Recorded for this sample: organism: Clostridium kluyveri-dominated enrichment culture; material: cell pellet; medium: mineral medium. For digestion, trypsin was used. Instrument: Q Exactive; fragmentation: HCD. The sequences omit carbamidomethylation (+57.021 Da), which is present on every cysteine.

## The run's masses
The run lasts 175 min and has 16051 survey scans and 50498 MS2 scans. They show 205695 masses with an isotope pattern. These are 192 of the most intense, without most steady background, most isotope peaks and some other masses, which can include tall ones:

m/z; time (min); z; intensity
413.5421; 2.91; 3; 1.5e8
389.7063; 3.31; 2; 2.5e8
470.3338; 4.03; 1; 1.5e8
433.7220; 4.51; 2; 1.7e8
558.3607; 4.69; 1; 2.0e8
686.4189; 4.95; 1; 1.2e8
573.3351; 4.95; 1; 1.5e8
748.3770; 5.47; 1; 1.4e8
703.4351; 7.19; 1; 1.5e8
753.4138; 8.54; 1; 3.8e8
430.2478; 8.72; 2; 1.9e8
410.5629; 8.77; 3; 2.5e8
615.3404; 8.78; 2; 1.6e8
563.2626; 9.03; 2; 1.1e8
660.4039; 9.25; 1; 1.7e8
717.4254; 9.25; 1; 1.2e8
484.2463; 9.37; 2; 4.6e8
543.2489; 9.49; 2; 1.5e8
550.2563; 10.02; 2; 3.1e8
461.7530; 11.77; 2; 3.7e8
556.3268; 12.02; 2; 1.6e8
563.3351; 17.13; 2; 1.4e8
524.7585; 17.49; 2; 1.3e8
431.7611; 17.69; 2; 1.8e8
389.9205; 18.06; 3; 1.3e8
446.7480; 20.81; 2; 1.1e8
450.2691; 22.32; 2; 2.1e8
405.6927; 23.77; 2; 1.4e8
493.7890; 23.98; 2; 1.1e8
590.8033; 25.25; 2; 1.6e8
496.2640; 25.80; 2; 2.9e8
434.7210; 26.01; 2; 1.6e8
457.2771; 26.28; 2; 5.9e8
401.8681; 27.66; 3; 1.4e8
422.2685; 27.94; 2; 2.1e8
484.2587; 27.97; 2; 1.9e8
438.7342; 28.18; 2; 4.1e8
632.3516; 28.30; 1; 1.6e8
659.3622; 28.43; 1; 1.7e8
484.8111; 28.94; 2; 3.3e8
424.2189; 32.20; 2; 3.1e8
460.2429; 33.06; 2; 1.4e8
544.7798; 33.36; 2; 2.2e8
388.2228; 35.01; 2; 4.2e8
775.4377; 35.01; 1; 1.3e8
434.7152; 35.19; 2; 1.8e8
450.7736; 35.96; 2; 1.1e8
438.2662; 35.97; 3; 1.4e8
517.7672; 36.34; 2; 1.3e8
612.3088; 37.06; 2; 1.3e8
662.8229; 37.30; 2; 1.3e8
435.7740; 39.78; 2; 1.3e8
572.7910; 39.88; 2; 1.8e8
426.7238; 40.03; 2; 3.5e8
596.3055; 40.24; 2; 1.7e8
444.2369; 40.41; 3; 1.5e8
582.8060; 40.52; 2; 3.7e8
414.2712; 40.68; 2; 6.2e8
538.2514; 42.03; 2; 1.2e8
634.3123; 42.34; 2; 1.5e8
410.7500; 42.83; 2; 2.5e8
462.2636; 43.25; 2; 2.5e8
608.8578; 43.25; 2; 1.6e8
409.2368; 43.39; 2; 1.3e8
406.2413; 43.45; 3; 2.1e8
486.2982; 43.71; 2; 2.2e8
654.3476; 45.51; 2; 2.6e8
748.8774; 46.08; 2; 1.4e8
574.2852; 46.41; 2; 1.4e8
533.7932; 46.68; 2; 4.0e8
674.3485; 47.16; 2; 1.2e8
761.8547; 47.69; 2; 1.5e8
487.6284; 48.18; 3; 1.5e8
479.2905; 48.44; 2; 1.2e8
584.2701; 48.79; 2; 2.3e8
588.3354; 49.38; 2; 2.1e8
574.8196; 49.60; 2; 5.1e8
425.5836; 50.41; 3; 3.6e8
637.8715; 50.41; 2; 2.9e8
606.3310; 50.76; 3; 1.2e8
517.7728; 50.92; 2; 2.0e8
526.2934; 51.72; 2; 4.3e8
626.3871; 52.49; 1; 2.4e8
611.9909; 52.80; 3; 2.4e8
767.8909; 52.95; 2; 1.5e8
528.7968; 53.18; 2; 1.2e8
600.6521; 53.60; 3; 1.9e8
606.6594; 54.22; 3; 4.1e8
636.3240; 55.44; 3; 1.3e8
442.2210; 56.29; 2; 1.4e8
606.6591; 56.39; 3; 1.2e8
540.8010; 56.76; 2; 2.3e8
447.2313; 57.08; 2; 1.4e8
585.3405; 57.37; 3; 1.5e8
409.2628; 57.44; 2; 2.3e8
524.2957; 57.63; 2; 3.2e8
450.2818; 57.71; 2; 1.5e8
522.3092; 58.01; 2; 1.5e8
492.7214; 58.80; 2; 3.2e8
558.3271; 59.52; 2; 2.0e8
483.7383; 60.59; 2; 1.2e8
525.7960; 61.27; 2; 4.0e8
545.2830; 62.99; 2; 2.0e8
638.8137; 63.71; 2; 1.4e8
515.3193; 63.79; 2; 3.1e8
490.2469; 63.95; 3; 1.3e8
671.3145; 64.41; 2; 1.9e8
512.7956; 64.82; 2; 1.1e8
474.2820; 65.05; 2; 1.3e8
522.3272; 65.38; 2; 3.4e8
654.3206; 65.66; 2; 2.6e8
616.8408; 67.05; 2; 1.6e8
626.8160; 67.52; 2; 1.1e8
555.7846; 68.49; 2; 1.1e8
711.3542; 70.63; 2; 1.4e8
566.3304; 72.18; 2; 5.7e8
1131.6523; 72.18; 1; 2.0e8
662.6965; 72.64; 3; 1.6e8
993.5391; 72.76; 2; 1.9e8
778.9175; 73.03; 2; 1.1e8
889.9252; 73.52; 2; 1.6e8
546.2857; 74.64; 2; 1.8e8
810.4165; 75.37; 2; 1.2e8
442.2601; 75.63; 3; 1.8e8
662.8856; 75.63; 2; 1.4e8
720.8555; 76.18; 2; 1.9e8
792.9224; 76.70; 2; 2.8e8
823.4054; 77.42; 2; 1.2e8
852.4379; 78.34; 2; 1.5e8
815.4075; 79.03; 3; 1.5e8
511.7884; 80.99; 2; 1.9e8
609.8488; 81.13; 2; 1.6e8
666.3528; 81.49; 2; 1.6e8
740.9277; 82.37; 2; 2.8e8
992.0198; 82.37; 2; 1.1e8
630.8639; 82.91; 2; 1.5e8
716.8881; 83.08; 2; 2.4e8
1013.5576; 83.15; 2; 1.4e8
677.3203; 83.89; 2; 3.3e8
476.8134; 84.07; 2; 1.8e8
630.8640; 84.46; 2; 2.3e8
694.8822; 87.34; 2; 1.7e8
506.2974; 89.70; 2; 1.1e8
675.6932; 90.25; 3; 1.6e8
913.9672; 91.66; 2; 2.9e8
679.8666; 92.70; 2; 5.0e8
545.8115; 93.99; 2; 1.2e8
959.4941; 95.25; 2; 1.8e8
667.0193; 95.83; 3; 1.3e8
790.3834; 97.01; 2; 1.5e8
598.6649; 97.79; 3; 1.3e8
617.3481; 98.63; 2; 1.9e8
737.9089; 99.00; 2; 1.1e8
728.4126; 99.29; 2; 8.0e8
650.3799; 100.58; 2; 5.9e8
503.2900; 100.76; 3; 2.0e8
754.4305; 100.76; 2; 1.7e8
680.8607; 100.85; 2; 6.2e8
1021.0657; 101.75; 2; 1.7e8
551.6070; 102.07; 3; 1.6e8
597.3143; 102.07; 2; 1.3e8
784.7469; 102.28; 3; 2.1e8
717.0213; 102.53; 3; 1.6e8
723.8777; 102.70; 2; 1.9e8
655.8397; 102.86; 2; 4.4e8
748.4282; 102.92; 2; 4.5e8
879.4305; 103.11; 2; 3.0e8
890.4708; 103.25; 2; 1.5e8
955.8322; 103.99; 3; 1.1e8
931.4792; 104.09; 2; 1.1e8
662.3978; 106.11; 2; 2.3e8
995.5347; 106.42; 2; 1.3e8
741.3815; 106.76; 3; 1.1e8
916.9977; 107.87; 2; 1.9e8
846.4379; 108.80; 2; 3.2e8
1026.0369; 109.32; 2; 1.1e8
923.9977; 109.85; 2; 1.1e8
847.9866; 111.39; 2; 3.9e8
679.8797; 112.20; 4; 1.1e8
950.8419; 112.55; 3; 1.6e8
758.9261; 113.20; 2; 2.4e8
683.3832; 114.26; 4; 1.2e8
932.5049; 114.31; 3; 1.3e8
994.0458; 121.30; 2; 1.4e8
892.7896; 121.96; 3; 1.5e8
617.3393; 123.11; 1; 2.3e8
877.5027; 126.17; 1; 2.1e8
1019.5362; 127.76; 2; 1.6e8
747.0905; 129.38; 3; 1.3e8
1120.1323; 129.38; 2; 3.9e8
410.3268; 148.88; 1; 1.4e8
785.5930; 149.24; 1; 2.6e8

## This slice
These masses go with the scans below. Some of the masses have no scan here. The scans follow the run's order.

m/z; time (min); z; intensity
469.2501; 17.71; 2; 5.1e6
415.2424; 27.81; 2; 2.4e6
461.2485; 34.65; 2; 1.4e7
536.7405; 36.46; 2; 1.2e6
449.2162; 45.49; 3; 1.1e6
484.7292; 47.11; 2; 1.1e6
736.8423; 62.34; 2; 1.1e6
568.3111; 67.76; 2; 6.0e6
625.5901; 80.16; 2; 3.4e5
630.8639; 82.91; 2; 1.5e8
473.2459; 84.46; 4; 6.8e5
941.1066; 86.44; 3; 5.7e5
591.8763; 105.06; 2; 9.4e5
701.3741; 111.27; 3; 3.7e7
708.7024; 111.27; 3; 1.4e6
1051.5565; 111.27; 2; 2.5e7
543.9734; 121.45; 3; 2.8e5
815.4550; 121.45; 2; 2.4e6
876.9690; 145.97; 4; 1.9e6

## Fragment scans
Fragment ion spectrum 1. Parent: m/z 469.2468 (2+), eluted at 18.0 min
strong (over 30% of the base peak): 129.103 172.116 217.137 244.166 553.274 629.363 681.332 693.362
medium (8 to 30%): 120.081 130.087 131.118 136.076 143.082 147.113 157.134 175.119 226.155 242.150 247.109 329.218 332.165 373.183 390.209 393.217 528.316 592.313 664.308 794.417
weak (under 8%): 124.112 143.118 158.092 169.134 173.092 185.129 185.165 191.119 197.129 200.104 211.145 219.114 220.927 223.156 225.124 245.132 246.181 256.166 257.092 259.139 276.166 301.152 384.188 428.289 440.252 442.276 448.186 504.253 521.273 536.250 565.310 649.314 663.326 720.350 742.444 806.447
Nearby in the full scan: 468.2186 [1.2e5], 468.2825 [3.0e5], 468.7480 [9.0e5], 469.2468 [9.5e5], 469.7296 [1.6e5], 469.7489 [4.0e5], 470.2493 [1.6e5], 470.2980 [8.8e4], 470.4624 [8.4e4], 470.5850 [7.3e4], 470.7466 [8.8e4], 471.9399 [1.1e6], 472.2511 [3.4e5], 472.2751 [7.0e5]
Identified fragments: a2 (217.14), y6-CH4SO (629.36), y1-H2O (129.10), y6 (693.36), y1 (147.11), y1-NH3 (130.09), y5-CH4SO (528.32), y5 (592.31), y3-CH4SO (329.22), y3 (393.22), y7-CH4SO (742.44), y4 (521.27), TAQ internal (301.15), y4-NH3 (504.25), b2 (245.13), y2 (246.18), TAQM[Oxidation] internal (448.19), y7 (806.45)
Likeliest peptide: MITAQM[Oxidation]VK, probability 99%
Likely also present: AALQYNTR (2+), giving b2 (143.08), y1 (175.12), b3 (256.17), y2 (276.17), y3 (390.21), y4 (553.27), y5 (681.33), y6 (794.42)

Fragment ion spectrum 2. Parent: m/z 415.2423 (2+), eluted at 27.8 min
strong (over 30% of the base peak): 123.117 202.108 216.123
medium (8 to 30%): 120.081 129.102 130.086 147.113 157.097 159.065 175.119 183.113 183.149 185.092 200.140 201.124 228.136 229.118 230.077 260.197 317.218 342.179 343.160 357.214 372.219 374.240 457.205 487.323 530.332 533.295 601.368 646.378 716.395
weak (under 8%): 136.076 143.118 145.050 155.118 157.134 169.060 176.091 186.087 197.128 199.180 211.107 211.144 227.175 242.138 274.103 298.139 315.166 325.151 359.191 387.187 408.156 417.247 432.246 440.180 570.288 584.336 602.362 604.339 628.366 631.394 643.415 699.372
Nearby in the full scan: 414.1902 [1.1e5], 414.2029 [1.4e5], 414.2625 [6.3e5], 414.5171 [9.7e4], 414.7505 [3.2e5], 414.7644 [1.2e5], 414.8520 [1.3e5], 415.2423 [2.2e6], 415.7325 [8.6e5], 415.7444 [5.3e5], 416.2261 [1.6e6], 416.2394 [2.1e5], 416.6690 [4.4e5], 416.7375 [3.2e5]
Identified fragments: y1 (147.11), y1-H2O (129.10), y6 (716.40), y1-NH3 (130.09), y3 (374.24), a2 (201.12), y5 (601.37), DNIN internal (457.21), b3 (343.16), NIN internal (342.18), y2 (260.20), b2 (229.12), y3-NH3 (357.21), y4 (487.32), y6-NH3 (699.37), b3-H2O (325.15), b2-H2O (211.11), b5 (570.29), a3 (315.17), y5-NH3 (584.34)
Likeliest peptide: LDNINIK, probability 95%

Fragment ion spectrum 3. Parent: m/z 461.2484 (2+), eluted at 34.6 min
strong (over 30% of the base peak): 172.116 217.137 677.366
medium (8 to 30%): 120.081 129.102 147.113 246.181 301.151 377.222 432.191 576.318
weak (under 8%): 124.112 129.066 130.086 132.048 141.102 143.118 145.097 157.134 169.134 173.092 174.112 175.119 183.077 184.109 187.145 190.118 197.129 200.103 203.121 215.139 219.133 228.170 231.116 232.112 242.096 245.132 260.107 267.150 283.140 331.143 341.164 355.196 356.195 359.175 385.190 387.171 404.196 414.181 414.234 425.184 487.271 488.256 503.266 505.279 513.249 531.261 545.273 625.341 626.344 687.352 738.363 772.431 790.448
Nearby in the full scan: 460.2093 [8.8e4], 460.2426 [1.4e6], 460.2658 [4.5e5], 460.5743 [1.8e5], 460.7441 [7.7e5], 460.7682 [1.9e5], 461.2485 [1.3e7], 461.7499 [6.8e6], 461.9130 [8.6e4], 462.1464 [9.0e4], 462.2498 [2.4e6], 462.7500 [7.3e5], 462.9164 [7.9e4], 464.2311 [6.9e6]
Against scan 1, this peptide measures about 16.00 Da lighter. The peaks in common include that scan's b2, y1 and y2. Moved by the same mass: that scan's y3 to 377.22, y4 to 505.28, y5 to 576.32, y6 to 677.37, y7 to 790.45.
Identified fragments: a2 (217.14), y6 (677.37), TAQ internal (301.15), TAQM internal (432.19), y3 (377.22), y1 (147.11), y2 (246.18), y5 (576.32), y1-H2O (129.10), b2 (245.13), y1-NH3 (130.09), y7 (790.45), AQ internal (200.10), y4-NH3 (488.26), TA internal (173.09), y4 (505.28), AQM internal (331.14), TA-CO internal (145.10), QM internal (260.11), y4-H2O (487.27), QMV internal (359.18), MV-CO internal (203.12), IT internal (215.14), TAQ-H2O internal (283.14), b5 (545.27), MV internal (231.12), QM-CO internal (232.11), y2-H2O (228.17), y7-H2O (772.43), ITAQ internal (414.23), IT-CO internal (187.15), IT-H2O internal (197.13)
Likeliest peptide: MITAQMVK, probability 99%

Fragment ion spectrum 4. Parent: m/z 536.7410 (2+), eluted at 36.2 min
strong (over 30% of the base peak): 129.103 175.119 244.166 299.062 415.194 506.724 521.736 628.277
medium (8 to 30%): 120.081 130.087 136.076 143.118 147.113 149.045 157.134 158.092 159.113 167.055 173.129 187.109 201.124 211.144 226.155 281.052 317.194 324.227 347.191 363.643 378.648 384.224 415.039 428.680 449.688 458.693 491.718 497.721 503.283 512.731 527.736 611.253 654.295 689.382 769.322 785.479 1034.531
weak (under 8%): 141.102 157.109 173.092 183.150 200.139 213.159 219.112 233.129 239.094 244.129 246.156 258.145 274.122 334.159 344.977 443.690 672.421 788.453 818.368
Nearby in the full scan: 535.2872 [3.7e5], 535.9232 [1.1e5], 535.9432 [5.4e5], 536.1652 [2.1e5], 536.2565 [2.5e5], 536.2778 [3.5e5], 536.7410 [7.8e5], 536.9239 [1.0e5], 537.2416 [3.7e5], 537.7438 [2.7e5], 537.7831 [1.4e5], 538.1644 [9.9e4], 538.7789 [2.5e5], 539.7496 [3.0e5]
Identified fragments: no ion series assigned
Likeliest peptide: no confident match

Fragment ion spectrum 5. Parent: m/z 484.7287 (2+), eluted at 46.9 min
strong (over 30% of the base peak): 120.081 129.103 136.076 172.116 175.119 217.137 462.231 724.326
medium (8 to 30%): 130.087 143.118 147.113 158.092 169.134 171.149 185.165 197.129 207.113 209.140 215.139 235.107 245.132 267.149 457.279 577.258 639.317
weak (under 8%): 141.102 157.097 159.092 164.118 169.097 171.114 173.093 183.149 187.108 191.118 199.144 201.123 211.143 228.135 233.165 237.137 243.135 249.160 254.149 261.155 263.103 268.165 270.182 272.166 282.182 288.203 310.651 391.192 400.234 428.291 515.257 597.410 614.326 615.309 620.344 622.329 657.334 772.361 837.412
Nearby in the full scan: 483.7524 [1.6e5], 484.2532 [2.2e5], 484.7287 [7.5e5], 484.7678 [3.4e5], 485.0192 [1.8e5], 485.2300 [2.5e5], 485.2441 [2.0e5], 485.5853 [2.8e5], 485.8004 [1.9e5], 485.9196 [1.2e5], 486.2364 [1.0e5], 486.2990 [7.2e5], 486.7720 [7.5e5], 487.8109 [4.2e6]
Identified fragments: imm. F (120.08), a2 (217.14), y6 (724.33), y1 (175.12), y4 (462.23), y5 (577.26), y1-NH3 (158.09), b2 (245.13), FD-CO internal (235.11), y7 (837.41), AT internal (173.09), y3 (391.19), FD internal (263.10)
Likeliest peptide: MIFDATDR, probability 95%

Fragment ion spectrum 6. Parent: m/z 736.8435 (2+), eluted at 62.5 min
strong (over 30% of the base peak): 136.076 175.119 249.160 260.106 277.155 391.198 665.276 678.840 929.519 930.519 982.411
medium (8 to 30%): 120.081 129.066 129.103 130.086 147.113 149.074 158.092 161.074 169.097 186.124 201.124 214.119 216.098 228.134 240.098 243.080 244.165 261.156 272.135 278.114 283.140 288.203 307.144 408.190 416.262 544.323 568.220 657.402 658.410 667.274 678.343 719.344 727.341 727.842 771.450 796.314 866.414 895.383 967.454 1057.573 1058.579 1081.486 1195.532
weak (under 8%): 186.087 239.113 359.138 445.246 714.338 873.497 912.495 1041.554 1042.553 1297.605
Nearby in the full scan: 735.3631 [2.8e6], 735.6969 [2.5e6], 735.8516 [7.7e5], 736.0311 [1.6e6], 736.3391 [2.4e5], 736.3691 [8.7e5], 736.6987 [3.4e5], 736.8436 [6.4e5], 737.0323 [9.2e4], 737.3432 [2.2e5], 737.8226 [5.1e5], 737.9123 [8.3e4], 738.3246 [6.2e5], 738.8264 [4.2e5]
Identified fragments: y5 (665.28), imm. Y (136.08), a2 (249.16), b3 (391.20), y8 (982.41), b2 (277.16), y1-H2O (129.10), y3 (408.19), prec-H2O++ isotope (727.84), y2 (307.14), y1 (147.11), y10 (1195.53), y9 (1081.49), y4 (568.22), prec-H2O++ (727.34), y1-NH3 (130.09), PCT internal (359.14)
Likeliest peptide: IYNVAVM[Oxidation]PCTCK with an M+1 precursor, probability 99%

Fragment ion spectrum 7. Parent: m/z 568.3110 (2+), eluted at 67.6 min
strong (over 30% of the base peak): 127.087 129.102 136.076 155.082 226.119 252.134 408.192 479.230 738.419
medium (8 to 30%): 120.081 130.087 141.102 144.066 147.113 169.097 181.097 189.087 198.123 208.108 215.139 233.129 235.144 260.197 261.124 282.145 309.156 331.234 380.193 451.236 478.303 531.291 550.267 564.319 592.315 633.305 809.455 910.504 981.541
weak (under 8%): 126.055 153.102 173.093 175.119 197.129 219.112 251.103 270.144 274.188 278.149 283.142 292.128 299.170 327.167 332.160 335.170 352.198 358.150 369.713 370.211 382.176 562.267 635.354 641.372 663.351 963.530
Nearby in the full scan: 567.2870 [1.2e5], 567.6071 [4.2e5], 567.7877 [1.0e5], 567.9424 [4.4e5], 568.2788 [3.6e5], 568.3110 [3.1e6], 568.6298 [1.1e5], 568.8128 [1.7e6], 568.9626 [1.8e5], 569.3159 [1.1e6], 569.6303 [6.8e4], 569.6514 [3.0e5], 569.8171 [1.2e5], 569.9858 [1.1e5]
Identified fragments: b2 (155.08), a2 (127.09), y6 (738.42), APYF internal (479.23), imm. Y (136.08), b3 (226.12), PYF internal (408.19), y1-H2O (129.10), PAT-H2O internal (252.13), y8 (910.50), PY internal (261.12), y4 (478.30), y1 (147.11), y7 (809.46), y9 (981.54), PY-CO internal (233.13), y3 (331.23), y1-NH3 (130.09), b5-H2O (380.19), b4-H2O (309.16), PA internal (169.10), PA-CO internal (141.10), PYFAL internal (592.32), y2 (260.20), imm. F (120.08), b3-H2O (208.11), a3 (198.12), y10-NH3++ (531.29), PAT internal (270.14), APY internal (332.16), b4 (327.17), y5 (641.37), AT internal (173.09), FA internal (219.11), y6++ (369.71), y9-H2O (963.53), a4 (299.17), YFA internal (382.18)
Likeliest peptide: GPATAPYFALK, probability 99%

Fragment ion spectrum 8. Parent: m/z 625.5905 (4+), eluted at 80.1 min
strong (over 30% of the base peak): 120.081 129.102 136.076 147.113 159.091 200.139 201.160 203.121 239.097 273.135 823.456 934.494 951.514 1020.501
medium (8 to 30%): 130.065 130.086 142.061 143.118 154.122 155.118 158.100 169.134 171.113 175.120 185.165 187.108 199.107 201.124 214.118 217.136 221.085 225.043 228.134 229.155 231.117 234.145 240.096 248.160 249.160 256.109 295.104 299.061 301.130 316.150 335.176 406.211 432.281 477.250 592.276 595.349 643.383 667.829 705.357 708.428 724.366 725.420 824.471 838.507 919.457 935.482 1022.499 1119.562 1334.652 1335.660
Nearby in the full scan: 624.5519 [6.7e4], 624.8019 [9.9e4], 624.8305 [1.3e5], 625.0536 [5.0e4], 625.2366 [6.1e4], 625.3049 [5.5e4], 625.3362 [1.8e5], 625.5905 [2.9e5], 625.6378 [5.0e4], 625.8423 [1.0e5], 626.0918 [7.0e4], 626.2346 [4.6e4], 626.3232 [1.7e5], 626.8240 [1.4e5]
Identified fragments: y1-H2O (129.10), y1 (147.11), y1-NH3 (130.09), y12++ (667.83), y2 (248.16), y13++ (724.37), b7 (725.42), b8 (838.51), y12 isotope (1335.66), y12 (1334.65)
Likeliest peptide: IKEPSIGLVNIGTEEEKGNELTK with an M+1 precursor, probability 90%

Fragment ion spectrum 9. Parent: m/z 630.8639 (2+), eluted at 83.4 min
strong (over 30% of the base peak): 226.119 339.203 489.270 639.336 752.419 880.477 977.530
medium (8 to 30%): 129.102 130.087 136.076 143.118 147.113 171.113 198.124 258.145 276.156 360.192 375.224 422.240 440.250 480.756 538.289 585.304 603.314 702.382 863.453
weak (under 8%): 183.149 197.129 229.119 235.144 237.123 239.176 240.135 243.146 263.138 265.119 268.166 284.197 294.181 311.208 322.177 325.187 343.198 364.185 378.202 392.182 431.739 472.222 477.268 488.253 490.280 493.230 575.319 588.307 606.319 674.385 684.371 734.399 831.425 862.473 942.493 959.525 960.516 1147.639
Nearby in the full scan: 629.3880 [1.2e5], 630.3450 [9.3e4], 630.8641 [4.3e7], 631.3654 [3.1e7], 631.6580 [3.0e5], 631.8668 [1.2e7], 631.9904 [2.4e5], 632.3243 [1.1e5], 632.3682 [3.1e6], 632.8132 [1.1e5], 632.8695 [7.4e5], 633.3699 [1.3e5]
Identified fragments: PQ internal (226.12), y8 (977.53), y8++ (489.27), y6 (752.42), y5 (639.34), IPQ internal (339.20), y7 (880.48), b2 (171.11), y2 (276.16), y1 (147.11), y4 (538.29), y2-H2O (258.15), y1-H2O (129.10), y8-NH3++ (480.76), PQ-CO internal (198.12), PQITY internal (603.31), y1-NH3 (130.09), y3 (375.22), PQITYV internal (702.38), y7-NH3 (863.45), PQIT internal (440.25), imm. Y (136.08), ITY-H2O internal (360.19), a2 (143.12), TY internal (265.12), y10 (1147.64), TYVE internal (493.23), TYV internal (364.19), TY-CO internal (237.12), ITYV internal (477.27), b3 (284.20), ITY internal (378.20), y7-H2O++ (431.74), y7-H2O (862.47), YV-CO internal (235.14), y8-H2O (959.53), VE internal (229.12), YVE internal (392.18), QIT-H2O internal (325.19), QIT internal (343.20), YV internal (263.14), GIP internal (268.17)
Likeliest peptide: LGIPQITYVEK, probability 99%

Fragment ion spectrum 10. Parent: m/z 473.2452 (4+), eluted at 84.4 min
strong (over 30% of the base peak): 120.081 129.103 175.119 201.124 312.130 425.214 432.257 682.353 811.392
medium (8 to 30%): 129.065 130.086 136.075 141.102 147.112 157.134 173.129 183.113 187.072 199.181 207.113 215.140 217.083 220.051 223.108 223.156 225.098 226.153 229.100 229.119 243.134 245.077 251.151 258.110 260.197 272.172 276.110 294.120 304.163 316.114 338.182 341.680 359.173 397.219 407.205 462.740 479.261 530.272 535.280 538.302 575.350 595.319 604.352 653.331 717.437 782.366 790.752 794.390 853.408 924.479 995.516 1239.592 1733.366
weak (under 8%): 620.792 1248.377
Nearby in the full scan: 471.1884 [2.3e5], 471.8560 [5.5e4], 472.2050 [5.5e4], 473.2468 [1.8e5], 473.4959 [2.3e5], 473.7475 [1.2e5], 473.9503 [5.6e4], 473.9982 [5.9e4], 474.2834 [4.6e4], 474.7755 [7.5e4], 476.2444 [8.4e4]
Identified fragments: b2 (201.12), y6 (811.39), y5 (682.35), y1 (175.12), SSH internal (312.13), b4 (425.21), y3 (432.26), y7 (924.48), ID internal (229.12), imm. Y (136.08), y4 (595.32), y2 (304.16), HI-CO internal (223.16), DEA internal (316.11), b2-H2O (183.11), b5 (538.30), SSH-H2O internal (294.12), a4 (397.22), DE internal (245.08), SH internal (225.10), y8 (995.52), HI internal (251.15), SHI internal (338.18), y5++ (341.68), a2 (173.13), ES internal (217.08), HIID internal (479.26), y10 (1239.59), y7++ (462.74), b4-H2O (407.21), LE internal (243.13), LE-CO internal (215.14)
Likeliest peptide: ISSHIIDEALESYKER, probability 99%

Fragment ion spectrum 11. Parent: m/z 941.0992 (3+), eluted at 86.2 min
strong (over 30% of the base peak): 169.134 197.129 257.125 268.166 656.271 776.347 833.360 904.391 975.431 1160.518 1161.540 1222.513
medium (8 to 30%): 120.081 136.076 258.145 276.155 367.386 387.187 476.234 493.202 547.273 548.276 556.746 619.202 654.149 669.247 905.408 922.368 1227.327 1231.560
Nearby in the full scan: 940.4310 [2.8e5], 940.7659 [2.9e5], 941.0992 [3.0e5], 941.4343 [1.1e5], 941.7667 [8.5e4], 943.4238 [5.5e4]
Identified fragments: y9 (833.36), APV internal (268.17), y10 (904.39), y14 (1160.52), PV internal (197.13), y8 (776.35), y11 (975.43), b12 (1222.51), PV-CO internal (169.13), AGGA internal (257.13), b8 (922.37), imm. F (120.08), b5 (619.20), y4 (476.23), y5 isotope (548.28), y15 (1231.56), y3-H2O (387.19), y2-H2O (258.15), y5 (547.27), y2 (276.16)
Likeliest peptide: ACEEEFGVSAAAPVAVAGGAAAGGGDAAEEK with an M+2 precursor, probability 90%

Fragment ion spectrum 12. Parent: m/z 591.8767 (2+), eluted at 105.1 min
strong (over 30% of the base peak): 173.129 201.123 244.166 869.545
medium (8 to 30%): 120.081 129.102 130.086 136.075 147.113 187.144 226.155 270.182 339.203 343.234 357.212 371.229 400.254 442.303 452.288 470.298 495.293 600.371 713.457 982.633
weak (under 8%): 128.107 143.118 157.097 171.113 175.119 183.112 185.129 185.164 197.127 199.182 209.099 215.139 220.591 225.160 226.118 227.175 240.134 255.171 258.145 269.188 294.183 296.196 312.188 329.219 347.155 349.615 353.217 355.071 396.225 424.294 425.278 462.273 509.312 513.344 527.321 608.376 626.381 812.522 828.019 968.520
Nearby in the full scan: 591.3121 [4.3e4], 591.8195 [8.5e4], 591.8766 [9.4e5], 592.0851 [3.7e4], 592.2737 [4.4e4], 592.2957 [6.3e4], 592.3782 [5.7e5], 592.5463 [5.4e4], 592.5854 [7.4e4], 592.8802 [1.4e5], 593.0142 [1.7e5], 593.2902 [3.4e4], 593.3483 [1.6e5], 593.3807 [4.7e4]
Identified fragments: a2 (173.13), y2 (244.17), b2 (201.12), y9 (869.55), y7 (713.46), y1-H2O (129.10), y6 (600.37), y2-H2O (226.16), y1 (147.11), b4 (371.23), b5-H2O (452.29), IGV internal (270.18), a5 (442.30), GVLS internal (357.21), y1-NH3 (130.09), y10 (982.63), b5 (470.30), y4 (400.25), y3 (343.23), LI internal (227.18), IG internal (171.11), b3-H2O (296.20), SLG internal (258.15), b4-H2O (353.22), IG-CO internal (143.12), SLG-H2O internal (240.13), y5 (513.34), LI-CO internal (199.18), y8 (812.52), GV internal (157.10), b2-H2O (183.11), VP internal (197.13)
Likeliest peptide: SLIGVLSLGVPK, probability 99%

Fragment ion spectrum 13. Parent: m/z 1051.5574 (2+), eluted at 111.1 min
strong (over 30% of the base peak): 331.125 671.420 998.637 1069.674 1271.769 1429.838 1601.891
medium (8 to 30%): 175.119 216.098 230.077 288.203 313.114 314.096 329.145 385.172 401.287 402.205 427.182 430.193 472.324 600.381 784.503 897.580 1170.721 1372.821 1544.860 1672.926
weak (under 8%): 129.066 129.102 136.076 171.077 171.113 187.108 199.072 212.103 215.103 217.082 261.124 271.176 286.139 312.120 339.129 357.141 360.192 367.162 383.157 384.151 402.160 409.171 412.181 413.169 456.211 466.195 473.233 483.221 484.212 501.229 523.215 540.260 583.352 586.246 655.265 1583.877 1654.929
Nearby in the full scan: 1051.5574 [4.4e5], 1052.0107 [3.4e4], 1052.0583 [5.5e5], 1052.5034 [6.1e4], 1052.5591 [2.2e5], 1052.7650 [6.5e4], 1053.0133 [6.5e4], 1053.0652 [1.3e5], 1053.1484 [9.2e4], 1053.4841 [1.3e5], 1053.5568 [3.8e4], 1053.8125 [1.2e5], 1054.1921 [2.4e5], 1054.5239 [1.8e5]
Identified fragments: b3 (331.13), y14 (1429.84), y9 (998.64), y12 (1271.77), y16 (1601.89), y10 (1069.67), y6 (671.42), y17 (1672.93), y11 (1170.72), y7 (784.50), b2 (216.10), y1 (175.12), y8 (897.58), y4 (472.32), b4 (430.19), y5 (600.38), y2 (288.20), ND internal (230.08), b3-NH3 (314.10), NDV internal (329.15), y3 (401.29), b3-H2O (313.11), y13 (1372.82), y15 (1544.86), DV-CO internal (187.11), b5-H2O (483.22), DV internal (215.10), y16-H2O (1583.88), b2-NH3 (199.07), b4-NH3 (413.17), b5 (501.23), VA internal (171.11), AG internal (129.07), b4-H2O (412.18), a5 (473.23), y2-NH3 (271.18), b7-H2O (655.27), DVA internal (286.14), y5-NH3 (583.35)
Likeliest peptide: TNDVAGDGTTTATLLAQAIIR, probability 99%

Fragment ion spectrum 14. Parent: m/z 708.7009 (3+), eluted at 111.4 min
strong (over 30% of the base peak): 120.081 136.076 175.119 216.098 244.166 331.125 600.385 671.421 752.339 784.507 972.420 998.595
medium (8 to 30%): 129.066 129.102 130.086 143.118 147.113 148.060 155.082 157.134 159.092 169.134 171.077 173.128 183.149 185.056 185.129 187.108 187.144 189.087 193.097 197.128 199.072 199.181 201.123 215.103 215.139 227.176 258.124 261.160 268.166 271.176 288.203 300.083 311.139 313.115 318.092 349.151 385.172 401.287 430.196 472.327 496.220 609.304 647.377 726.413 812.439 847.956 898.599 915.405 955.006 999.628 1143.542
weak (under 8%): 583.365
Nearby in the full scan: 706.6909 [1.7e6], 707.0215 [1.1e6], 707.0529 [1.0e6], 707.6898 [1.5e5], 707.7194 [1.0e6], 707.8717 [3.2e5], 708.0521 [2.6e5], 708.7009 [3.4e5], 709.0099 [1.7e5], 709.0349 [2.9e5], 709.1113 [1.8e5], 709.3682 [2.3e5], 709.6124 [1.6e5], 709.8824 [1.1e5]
Identified fragments: no ion series assigned
Likeliest peptide: no peptide assigned

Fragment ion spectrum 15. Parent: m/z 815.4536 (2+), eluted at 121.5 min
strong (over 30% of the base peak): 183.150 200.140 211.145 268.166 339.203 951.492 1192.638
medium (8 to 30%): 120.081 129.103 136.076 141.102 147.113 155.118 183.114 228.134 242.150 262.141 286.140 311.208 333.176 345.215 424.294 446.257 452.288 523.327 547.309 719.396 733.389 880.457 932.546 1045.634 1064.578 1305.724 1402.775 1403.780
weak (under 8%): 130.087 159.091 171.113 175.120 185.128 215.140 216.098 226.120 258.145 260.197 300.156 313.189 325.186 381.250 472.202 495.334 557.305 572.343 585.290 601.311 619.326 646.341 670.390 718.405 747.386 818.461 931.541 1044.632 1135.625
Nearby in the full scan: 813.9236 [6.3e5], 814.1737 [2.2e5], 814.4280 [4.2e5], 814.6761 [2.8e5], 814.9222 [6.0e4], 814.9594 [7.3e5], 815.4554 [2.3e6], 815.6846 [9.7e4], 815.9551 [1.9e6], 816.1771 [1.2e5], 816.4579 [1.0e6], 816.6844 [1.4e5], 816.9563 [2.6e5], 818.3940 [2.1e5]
Identified fragments: a2 (200.14), IP-CO internal (183.15), PLGA internal (339.20), y11 (1192.64), PLG internal (268.17), y8 (951.49), IP internal (211.15), y7 (880.46), y5 (547.31), y9 (1064.58), y13 isotope (1403.78), y6 (733.39), y13 (1402.78), PLGAI internal (452.29), b2 (228.13), y1 (147.11), y1-H2O (129.10), y4 (446.26), PLGAIA internal (523.33), y3 (333.18), y12 (1305.72), y2 (262.14), imm. F (120.08), LGA internal (242.15), b3 (325.19), y10 (1135.63), imm. W (159.09), y1-NH3 (130.09), GAIA internal (313.19), LAD internal (300.16), LG internal (171.11), AI internal (185.13), TL internal (215.14), IPLG internal (381.25)
Likeliest peptide: NIPLGAIAFWTLADK, probability 99%

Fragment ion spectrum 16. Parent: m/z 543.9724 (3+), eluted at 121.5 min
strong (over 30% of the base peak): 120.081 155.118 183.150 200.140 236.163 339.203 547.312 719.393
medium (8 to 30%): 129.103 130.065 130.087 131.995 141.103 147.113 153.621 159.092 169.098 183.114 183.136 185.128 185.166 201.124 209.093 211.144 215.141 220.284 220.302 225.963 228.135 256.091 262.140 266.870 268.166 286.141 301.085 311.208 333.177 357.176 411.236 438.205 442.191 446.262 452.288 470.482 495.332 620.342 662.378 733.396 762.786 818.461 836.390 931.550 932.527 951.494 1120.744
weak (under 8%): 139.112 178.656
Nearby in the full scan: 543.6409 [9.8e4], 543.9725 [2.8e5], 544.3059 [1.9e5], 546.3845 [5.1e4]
The same neutral mass as scan 15, in a different charge state and at about the same time. Shared peaks include that scan's b2, y1, y2, y3, y4, y5, y6 and y8.
Identified fragments: a2 (200.14), imm. F (120.08), PLGA internal (339.20), y5 (547.31), imm. W (159.09), y3 (333.18), y2 (262.14), PLG internal (268.17), y1-H2O (129.10), y6 (733.40), y1 (147.11), b2 (228.14), y4 (446.26), y1-NH3 (130.09), y8 (951.49), PLGAI internal (452.29)
Likeliest peptide: NIPLGAIAFWTLADK, probability 99%

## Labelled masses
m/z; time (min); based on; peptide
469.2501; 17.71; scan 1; MITAQM[Oxidation]VK
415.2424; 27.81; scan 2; LDNINIK
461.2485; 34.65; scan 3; MITAQMVK
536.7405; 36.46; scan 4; unlabelled
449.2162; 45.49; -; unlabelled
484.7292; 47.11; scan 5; MIFDATDR
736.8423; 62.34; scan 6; IYNVAVM[Oxidation]PCTCK with an M+1 precursor
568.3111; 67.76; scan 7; GPATAPYFALK
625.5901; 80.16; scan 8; IKEPSIGLVNIGTEEEKGNELTK with an M+1 precursor
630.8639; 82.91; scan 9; LGIPQITYVEK
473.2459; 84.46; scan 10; ISSHIIDEALESYKER
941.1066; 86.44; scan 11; ACEEEFGVSAAAPVAVAGGAAAGGGDAAEEK with an M+2 precursor
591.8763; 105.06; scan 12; SLIGVLSLGVPK
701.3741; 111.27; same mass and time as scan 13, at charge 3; TNDVAGDGTTTATLLAQAIIR
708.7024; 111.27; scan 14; unlabelled
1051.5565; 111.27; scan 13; TNDVAGDGTTTATLLAQAIIR
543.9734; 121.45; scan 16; NIPLGAIAFWTLADK
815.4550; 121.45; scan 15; NIPLGAIAFWTLADK
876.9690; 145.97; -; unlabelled